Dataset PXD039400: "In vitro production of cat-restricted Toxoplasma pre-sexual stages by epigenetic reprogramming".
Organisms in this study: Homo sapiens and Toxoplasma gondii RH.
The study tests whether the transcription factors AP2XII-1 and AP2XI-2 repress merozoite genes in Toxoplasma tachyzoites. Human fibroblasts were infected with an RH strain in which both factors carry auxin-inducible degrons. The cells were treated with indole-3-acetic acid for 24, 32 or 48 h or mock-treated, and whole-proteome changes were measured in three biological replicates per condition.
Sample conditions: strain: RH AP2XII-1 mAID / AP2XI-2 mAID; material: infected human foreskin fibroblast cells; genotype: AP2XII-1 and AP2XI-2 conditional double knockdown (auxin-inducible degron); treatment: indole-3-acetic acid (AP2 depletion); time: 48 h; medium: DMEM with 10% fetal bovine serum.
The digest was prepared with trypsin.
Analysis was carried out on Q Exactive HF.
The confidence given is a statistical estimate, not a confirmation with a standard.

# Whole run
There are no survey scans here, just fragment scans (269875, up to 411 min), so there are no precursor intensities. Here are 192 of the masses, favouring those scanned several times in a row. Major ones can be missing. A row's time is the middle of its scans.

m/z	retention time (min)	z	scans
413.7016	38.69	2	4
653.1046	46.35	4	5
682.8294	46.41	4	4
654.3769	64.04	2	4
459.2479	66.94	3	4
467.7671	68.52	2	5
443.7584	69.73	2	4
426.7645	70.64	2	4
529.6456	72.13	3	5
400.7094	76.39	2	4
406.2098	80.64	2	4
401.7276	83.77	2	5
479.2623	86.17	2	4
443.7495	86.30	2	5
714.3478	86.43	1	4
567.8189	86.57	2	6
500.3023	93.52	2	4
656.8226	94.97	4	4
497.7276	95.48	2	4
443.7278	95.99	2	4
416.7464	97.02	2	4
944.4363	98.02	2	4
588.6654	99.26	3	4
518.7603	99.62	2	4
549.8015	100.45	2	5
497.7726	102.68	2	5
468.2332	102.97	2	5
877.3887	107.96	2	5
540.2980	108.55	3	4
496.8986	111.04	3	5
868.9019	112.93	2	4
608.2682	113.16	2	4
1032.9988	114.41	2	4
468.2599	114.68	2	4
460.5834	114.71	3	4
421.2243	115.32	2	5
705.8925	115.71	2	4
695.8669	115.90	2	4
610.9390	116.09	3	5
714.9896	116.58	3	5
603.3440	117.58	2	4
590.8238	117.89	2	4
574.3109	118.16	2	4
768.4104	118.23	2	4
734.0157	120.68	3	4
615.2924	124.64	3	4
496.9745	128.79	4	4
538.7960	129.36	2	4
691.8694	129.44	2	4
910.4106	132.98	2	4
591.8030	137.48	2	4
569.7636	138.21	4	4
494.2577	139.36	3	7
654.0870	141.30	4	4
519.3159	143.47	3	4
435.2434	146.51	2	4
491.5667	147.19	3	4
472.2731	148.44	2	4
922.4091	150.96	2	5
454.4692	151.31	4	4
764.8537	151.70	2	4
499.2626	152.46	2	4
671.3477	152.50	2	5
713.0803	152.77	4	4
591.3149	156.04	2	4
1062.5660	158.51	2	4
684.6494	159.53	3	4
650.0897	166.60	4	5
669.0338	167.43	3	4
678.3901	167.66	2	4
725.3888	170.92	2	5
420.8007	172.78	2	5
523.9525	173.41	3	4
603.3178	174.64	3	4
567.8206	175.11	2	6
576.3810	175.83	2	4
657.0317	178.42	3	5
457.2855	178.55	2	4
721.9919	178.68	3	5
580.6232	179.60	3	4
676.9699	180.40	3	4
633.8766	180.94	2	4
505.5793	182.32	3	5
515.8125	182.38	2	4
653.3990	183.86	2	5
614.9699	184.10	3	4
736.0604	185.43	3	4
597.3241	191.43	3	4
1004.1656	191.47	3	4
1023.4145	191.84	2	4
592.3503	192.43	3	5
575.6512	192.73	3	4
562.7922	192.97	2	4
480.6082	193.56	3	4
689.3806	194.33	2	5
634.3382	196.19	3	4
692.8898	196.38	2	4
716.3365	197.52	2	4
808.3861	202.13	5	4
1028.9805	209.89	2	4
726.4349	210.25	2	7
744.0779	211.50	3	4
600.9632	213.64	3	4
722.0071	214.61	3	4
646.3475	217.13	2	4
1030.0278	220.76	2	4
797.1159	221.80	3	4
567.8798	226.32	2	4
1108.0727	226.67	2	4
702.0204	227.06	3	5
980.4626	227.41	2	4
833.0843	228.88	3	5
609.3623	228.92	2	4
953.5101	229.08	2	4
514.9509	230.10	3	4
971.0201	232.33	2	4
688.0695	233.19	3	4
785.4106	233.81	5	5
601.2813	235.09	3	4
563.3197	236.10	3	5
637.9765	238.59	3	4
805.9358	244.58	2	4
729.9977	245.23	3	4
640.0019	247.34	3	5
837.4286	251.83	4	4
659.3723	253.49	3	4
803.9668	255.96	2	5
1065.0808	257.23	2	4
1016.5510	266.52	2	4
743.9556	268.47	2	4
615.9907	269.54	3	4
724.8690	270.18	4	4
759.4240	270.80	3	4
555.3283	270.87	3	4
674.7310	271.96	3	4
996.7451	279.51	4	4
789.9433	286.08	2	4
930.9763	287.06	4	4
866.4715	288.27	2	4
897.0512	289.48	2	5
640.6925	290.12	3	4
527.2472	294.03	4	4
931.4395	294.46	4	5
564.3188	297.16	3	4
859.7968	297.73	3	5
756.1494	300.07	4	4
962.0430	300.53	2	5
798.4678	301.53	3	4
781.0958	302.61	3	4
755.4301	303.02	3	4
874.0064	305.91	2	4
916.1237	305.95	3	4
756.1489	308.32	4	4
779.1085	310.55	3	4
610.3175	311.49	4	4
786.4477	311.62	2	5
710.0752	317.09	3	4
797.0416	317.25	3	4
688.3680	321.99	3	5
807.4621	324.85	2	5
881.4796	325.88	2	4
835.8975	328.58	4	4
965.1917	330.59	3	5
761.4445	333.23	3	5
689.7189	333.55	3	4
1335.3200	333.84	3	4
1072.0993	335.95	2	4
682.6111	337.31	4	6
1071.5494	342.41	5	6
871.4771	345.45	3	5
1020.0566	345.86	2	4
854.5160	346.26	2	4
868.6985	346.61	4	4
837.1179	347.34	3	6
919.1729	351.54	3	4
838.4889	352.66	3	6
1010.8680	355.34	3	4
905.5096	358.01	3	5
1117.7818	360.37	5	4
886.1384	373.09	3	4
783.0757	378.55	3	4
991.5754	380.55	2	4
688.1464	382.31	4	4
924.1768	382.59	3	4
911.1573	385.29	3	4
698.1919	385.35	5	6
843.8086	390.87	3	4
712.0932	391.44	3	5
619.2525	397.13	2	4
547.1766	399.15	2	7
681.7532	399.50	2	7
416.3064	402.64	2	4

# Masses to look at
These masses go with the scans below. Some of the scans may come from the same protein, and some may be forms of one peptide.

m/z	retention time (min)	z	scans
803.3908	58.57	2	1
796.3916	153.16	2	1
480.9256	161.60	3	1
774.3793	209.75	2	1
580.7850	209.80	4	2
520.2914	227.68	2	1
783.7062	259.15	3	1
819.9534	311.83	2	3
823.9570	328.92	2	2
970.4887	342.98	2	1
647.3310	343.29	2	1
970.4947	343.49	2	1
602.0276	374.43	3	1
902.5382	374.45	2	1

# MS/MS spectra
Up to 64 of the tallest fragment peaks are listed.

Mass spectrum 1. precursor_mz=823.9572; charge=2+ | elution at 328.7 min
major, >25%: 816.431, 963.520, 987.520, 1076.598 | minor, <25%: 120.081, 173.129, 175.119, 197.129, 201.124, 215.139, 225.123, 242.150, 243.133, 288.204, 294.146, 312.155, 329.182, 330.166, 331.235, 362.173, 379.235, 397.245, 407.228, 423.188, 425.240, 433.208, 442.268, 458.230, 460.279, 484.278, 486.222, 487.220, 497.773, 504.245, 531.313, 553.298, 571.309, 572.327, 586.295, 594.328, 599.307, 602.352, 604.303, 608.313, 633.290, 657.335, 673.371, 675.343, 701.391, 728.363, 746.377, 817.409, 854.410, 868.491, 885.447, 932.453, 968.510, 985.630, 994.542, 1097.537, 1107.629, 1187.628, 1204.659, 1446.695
Putative IDs:
  ELSLQIFDVAAELAK	firm
Ion assignments:
- y9, 963.520
- y10, 1076.598
- b11, 1187.628
- y6, 602.352
- y11, 1204.659
- b3-H2O, 312.155
- y5, 531.313
- b5, 571.309
- y4, 460.279
- b4-H2O, 425.240
- a2, 215.139
- b3, 330.166
- internal SLQ, 329.182
- b5-H2O, 553.298
- internal LQ, 242.150
- b2-H2O, 225.123
- b2, 243.133
- y2-NH3, 201.124
- y3, 331.235
- internal QIFD, 504.245
- internal FDVA, 433.208
- y4-H2O, 442.268
- internal FDV, 362.173
- F immonium, 120.081
Probably co-isolated: ILAHHEPPVILALVDSVEEEEIANHEDIR (4+, m/z 822.68): y1 175.119, y2 288.204, b5 572.327, y7 854.410, b9 994.542, b10 1107.629

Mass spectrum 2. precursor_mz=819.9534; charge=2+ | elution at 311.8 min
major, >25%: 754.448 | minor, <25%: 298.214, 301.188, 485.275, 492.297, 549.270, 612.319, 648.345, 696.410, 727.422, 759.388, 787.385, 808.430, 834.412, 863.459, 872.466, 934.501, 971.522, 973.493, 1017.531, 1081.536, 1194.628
Putative IDs:
  ALLFLM(ox)AEEIGFLR	good
Ion assignments:
- y10, 1194.628
- y9, 1081.536
- y8, 934.501
- y7, 863.459
- y4, 492.297
- b3, 298.214

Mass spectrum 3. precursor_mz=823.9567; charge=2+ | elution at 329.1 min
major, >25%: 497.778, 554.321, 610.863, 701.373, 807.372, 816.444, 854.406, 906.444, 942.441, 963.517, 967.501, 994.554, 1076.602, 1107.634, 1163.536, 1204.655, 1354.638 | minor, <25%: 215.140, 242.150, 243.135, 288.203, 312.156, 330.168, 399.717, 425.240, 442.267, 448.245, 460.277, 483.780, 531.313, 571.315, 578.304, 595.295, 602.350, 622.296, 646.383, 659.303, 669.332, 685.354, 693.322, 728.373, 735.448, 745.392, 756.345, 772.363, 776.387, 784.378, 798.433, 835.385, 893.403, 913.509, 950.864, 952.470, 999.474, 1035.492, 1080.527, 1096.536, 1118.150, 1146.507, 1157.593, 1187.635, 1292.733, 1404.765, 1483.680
Same precursor as scan 1 and at about the same time. The peaks in common include that scan's b5, b11, y4, y5, y6, y9, y10 and y11.
Putative IDs:
  ELSLQIFDVAAELAK	firm
Ion assignments:
- y9, 963.517
- y10, 1076.602
- y11, 1204.655
- y8, 816.444
- y13, 1404.765
- b11, 1187.635
- y8-H2O(2+), 399.717
- y6, 602.350
- b5, 571.315
- b4-H2O, 425.240
- b3-H2O, 312.156
- y5, 531.313
- y8-H2O, 798.433
- y4, 460.277
- y4-H2O, 442.267
- a2, 215.140
- b3, 330.168
- internal VAA, 242.150
- b2, 243.135
Probably co-isolated: ILAHHEPPVILALVDSVEEEEIANHEDIR (4+, m/z 822.68): y2 288.203, y5 669.332, b6 701.373, y8 967.501, b9 994.554, y9 1096.536, b10 1107.634

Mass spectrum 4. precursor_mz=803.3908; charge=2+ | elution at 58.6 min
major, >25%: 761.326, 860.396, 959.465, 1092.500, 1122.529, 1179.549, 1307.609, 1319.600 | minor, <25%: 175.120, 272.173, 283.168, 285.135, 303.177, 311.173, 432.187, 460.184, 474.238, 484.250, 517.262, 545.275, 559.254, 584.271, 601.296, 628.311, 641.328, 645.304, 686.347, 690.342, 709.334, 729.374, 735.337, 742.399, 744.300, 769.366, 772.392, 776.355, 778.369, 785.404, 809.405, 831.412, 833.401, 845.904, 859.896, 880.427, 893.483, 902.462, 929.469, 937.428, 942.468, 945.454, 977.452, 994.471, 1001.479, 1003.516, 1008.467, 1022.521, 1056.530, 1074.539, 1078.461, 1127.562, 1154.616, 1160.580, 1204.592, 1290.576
Putative IDs:
  GIQQGYVVC(cam)PAEER	firm
Ion assignments:
- y10, 1179.549
- y7, 860.396
- y8, 959.465
- y11, 1307.609
- y6, 761.326
- y9, 1122.529
- y5, 601.296
- y11-NH3, 1290.576
- y12-H2O(2+), 709.334
- y5-NH3, 584.271
- y11-H2O(2+), 645.304
- y1, 175.120
- y6-NH3, 744.300
- b5, 484.250

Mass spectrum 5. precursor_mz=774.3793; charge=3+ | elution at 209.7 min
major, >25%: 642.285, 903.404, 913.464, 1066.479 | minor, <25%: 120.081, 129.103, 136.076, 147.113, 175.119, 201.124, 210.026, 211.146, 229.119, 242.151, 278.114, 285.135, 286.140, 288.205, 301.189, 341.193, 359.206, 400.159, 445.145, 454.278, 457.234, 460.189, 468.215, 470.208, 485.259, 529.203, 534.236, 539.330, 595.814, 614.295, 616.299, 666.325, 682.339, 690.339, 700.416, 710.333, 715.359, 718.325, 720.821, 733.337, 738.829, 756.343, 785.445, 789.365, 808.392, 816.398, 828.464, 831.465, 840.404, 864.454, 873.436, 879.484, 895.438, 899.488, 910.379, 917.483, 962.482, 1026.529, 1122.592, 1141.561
Putative IDs:
  FHDELFNYIDLPTTC(cam)IHGK selected as M+1	firm
Ion assignments:
- y8, 913.464
- b7, 903.404
- b8, 1066.479
- b5, 642.285
- y10, 1141.561
- y6, 715.359
- y7, 816.398
- b6, 789.365
- y9, 1026.529
- a5, 614.295
- Y immonium, 136.076
- y8-H2O, 895.438
- internal PTTC(cam)IH, 710.333
- F immonium, 120.081
- b4, 529.203
- y8(2+), 457.234
- y3, 341.193
- internal ID, 229.119
- internal ID-CO, 201.124
- y1-H2O, 129.103
- b2, 285.135
- b3, 400.159
- internal LP, 211.146
- y1, 147.113
- internal PTTC(cam), 460.189
- internal NY, 278.114
- y4, 454.278

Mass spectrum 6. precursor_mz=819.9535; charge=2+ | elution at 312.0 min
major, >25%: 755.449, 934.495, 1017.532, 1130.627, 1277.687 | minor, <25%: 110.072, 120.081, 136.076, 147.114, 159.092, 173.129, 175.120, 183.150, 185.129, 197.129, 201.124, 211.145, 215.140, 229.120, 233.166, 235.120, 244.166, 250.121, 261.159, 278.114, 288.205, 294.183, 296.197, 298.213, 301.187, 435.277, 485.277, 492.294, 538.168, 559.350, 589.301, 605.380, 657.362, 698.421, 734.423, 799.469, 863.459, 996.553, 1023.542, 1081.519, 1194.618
Same precursor as scan 2 and at about the same time. Shared peaks include scan 2's b3, y4, y7, y8 and y10.
Putative IDs:
  ALLFLM(ox)AEEIGFLR	firm
Ion assignments:
- y10-CH4SO, 1130.627
- y8, 934.495
- y11-CH4SO, 1277.687
- y7, 863.459
- y6, 734.423
- y5, 605.380
- y10, 1194.618
- b3, 298.213
- b2, 185.129
- F immonium, 120.081
- y1, 175.120
- y4, 492.294
- y10-NH3(2+), 589.301
- y2, 288.205
- y3, 435.277

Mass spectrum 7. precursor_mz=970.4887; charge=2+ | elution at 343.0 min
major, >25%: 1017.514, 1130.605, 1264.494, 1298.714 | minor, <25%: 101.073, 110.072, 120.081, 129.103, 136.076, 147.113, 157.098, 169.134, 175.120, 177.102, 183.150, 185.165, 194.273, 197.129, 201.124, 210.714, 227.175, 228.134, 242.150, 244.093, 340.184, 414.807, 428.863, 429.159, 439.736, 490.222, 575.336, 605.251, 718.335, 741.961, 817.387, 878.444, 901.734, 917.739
Putative IDs:
  GFQYSNLLSLVIDEADR	good
Ion assignments:
- y9, 1017.514
- y10, 1130.605
- y6, 718.335
- y5, 605.251
- y4, 490.222
- F immonium, 120.081
- y1, 175.120
- Y immonium, 136.076
- internal NL, 228.134
- a2, 177.102
- internal LS, 201.124
- internal LL, 227.175

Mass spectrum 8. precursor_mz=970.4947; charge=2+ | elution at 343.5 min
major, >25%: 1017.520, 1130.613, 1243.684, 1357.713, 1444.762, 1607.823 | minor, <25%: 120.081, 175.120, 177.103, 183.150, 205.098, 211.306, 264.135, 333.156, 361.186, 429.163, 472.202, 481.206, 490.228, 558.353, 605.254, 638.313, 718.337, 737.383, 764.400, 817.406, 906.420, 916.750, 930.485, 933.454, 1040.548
Same precursor as scan 7. Shared peaks include that scan's y1, y4, y5, y6, y9 and y10.
Putative IDs:
  GFQYSNLLSLVIDEADR	firm
Ion assignments:
- y10, 1130.613
- y9, 1017.520
- y13, 1444.762
- y14, 1607.823
- y11, 1243.684
- y12, 1357.713
- y8, 930.485
- y7, 817.406
- y6, 718.337
- y4, 490.228
- y5, 605.254
- y16-NH3(2+), 933.454
- b8-NH3, 906.420
- y1, 175.120
- b3, 333.156
- y3, 361.186
- F immonium, 120.081
- a2, 177.103
- b2, 205.098

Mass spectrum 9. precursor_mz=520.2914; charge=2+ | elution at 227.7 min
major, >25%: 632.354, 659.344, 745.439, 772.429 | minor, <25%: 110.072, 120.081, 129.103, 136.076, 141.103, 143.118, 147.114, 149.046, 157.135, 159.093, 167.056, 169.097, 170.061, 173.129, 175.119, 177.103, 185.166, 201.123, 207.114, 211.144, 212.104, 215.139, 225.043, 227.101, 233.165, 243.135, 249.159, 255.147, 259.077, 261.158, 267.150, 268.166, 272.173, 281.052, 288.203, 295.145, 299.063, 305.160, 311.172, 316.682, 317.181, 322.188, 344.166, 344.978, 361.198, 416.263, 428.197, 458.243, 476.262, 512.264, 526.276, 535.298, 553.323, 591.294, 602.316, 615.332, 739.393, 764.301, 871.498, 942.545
Putative IDs:
  FFLPNVFR	firm
Ion assignments:
- y5, 632.354
- y6, 745.439
- a2, 267.150
- F immonium, 120.081
- b2, 295.145
- y4, 535.298
- y1, 175.119
- y5-NH3, 615.332
- internal PNV, 311.172
- internal PNVF, 458.243
- y2-NH3, 305.160
- y5(2+), 316.682
- y2, 322.188
- internal PN, 212.104
- internal FL-CO, 233.165
- internal LP, 211.144
- internal FL, 261.158

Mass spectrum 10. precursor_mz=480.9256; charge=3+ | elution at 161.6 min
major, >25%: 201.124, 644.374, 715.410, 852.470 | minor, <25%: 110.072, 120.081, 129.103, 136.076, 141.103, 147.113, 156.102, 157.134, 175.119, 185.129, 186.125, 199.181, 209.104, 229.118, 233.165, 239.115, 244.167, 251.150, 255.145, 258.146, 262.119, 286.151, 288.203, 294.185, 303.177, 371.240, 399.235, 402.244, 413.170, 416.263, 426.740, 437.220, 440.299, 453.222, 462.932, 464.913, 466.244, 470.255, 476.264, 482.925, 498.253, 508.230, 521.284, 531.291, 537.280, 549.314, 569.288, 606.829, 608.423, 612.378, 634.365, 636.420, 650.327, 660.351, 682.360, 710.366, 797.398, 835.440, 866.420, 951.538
Putative IDs:
  DIFNVHALDLQR	firm
Ion assignments:
- y6, 715.410
- y7, 852.470
- y5, 644.374
- a2, 201.124
- y3, 416.263
- b7, 797.398
- y7(2+), 426.740
- y4, 531.291
- F immonium, 120.081
- y8, 951.538
- internal FN, 262.119
- y1, 175.119
- y7-NH3, 835.440
- H immonium, 110.072
- internal AL-CO, 157.134
- y10(2+), 606.829
- y2-NH3, 286.151
- internal AL, 185.129
- y2, 303.177
- internal HA, 209.104
- b2, 229.118
- y3-NH3, 399.235

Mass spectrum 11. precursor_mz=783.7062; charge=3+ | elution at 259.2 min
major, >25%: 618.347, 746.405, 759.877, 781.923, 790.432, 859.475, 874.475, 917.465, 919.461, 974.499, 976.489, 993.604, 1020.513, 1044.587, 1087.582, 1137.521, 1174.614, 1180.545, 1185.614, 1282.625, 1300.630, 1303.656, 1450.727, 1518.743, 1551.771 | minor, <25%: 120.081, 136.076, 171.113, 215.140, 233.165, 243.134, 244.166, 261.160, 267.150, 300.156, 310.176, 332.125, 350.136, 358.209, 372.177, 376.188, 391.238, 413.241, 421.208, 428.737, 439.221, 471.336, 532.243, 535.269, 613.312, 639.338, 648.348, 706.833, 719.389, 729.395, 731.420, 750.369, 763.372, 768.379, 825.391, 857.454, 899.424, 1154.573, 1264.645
Putative IDs:
  DSFFSDVTFESLDIC(cam)DPVKK	good
Ion assignments:
- y8, 974.499
- y10, 1174.614
- y11, 1303.656
- y12, 1450.727
- y9, 1087.582
- y13, 1551.771
- y7, 859.475
- F immonium, 120.081
- b3-H2O, 332.125
- b3, 350.136

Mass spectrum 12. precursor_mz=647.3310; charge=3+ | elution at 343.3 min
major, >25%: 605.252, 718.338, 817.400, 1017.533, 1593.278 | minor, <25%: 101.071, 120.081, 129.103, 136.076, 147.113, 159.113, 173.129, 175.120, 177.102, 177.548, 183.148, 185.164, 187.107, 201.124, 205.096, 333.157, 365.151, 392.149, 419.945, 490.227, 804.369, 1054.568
Same neutral mass as scan 8, in a different charge state and at about the same time. The peaks in common include scan 8's b2, b3, y1, y4, y5, y6, y7 and y9.
Putative IDs:
  GFQYSNLLSLVIDEADR	firm
Ion assignments:
- y6, 718.338
- y9, 1017.533
- y7, 817.400
- y5, 605.252
- y4, 490.227
- y1, 175.120
- F immonium, 120.081
- internal LS, 201.124
- b3, 333.157
- a2, 177.102
- Y immonium, 136.076
- b2, 205.096
- internal LS-CO, 173.129
- Q immonium, 101.071

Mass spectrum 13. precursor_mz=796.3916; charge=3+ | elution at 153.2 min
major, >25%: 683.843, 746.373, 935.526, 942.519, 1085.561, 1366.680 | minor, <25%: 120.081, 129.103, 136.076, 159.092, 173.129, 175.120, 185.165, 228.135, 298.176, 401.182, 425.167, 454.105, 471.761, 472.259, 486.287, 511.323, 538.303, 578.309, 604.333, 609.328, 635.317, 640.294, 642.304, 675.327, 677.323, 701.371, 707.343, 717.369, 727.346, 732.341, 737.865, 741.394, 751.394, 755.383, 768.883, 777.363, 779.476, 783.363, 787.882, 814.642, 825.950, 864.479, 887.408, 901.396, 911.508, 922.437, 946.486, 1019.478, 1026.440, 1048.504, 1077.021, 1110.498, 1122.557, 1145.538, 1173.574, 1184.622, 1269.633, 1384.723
Putative IDs:
  VDWIVQYDPPDDPKEYIHR selected as M+2	good
Ion assignments:
- y11(2+), 683.843
- y7, 942.519
- y11, 1366.680
- b8, 1019.478
- y10, 1269.633
- y10(2+), 635.317
- y17-H2O(2+), 1077.021
- b3, 401.182
- internal DPPD, 425.167
- y5, 717.369
- b6, 741.394
- W immonium, 159.092
- y11-NH3(2+), 675.327
- y1, 175.120
- y7(2+) isotope, 472.259
- internal VQ, 228.135
- y7(2+), 471.761
- Y immonium, 136.076

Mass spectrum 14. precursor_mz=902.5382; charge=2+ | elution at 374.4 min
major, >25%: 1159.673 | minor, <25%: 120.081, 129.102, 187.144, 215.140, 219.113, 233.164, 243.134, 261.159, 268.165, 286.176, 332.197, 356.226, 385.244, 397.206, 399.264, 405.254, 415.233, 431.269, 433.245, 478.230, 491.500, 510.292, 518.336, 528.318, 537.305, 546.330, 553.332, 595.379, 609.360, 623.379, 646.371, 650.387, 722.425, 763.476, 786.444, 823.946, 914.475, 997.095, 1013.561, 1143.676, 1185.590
Putative IDs:
  TLAFLVPAVELLYQVK	firm
Ion assignments:
- y10, 1159.673
- internal PAVELL, 623.379
- internal PAVEL, 510.292
- y6, 763.476
- b3, 286.176
- y4, 537.305
- b4-H2O, 415.233
- internal PAVE, 397.206
- b4, 433.245
- b5-H2O, 528.318
- y5, 650.387
- b2, 215.140
- internal LAF, 332.197
- b5, 546.330
- b3-H2O, 268.165
- a2, 187.144
- a5, 518.336
- internal FL, 261.159
- internal AF, 219.113
- internal AFLV, 431.269
- F immonium, 120.081
- a4, 405.254
- internal EL, 243.134
- y1-H2O, 129.102
- internal FL-CO, 233.164

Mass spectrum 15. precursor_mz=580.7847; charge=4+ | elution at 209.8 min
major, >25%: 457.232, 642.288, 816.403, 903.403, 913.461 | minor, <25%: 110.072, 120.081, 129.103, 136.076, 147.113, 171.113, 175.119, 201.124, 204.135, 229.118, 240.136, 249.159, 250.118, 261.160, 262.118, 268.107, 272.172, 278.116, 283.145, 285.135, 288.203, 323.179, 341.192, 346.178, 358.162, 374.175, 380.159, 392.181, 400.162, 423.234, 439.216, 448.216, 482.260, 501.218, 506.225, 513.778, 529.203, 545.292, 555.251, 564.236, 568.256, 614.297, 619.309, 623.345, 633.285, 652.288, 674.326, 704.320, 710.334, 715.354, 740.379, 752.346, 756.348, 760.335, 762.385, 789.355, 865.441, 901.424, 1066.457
Putative IDs:
  FHDELFNYIDLPTTC(cam)IHGK	firm
Ion assignments:
- y8, 913.461
- b5, 642.288
- y7, 816.403
- b7, 903.403
- y8(2+), 457.232
- y6, 715.354
- a5, 614.297
- b4, 529.203
- b6, 789.355
- b8, 1066.457
- F immonium, 120.081
- Y immonium, 136.076
- y3, 341.192
- internal PTTC(cam)IH, 710.334
- internal ID-CO, 201.124
- b2, 285.135
- b3, 400.162
- internal YID, 392.181
- y11-NH3(2+), 619.309
- y9(2+), 513.778
- internal ID, 229.118
- internal DEL, 358.162
- y1-H2O, 129.103
- internal NYID, 506.225
- internal NY-CO, 250.118
- H immonium, 110.072
- y1, 147.113
- y2, 204.135
- internal FN, 262.118
- internal NY, 278.116
- internal LF, 261.160

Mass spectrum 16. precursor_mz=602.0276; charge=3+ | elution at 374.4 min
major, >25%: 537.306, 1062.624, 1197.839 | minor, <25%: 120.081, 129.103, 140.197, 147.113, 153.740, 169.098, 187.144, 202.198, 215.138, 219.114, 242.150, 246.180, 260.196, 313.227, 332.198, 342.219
Putative IDs:
  TLAFLVPAVELLYQVK	good
Ion assignments:
- y9, 1062.624
- y4, 537.306
- internal LAF, 332.198
- a2, 187.144
- b2, 215.138
- internal AF, 219.114
- y2, 246.180
- y1-H2O, 129.103
- internal PA, 169.098
- F immonium, 120.081
- y1, 147.113

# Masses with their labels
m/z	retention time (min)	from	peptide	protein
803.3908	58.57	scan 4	GIQQGYVVC(cam)PAEER	ATP-dependent RNA helicase (B9PIG8)
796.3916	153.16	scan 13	VDWIVQYDPPDDPKEYIHR selected as M+2	ATP-dependent RNA helicase (B9PIG8)
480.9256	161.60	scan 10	DIFNVHALDLQR	ATP-dependent RNA helicase (B9PIG8)
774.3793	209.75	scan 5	FHDELFNYIDLPTTC(cam)IHGK selected as M+1	ATP-dependent RNA helicase (B9PIG8)
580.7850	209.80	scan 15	FHDELFNYIDLPTTC(cam)IHGK	ATP-dependent RNA helicase (B9PIG8)
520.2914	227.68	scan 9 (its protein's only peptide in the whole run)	FFLPNVFR	Uncharacterized protein (B9QAQ1) (rests on one peptide)
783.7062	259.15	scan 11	DSFFSDVTFESLDIC(cam)DPVKK	ATP-dependent RNA helicase (B9PIG8)
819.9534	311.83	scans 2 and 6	ALLFLM(ox)AEEIGFLR	ATP-dependent RNA helicase (B9PIG8)
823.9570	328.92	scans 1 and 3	ELSLQIFDVAAELAK	ATP-dependent RNA helicase (B9PIG8)
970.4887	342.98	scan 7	GFQYSNLLSLVIDEADR	ATP-dependent RNA helicase (B9PIG8)
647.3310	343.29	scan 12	GFQYSNLLSLVIDEADR	ATP-dependent RNA helicase (B9PIG8)
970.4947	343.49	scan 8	GFQYSNLLSLVIDEADR	ATP-dependent RNA helicase (B9PIG8)
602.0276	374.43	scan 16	TLAFLVPAVELLYQVK	ATP-dependent RNA helicase (B9PIG8)
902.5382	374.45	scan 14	TLAFLVPAVELLYQVK	ATP-dependent RNA helicase (B9PIG8)

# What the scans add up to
- Scans 1, 2, 3, 4, 5, 6, 7, 8, 10, 11, 12, 13, 14, 15 and 16: 9 peptides of ATP-dependent RNA helicase (BN1205_097020, B9PIG8, Toxoplasma gondii). These scans cover residues 79-98, 136-151, 168-182, 227-243, 302-315, 343-361, 397-415, 429-442 and 500-511 of its 569 residues.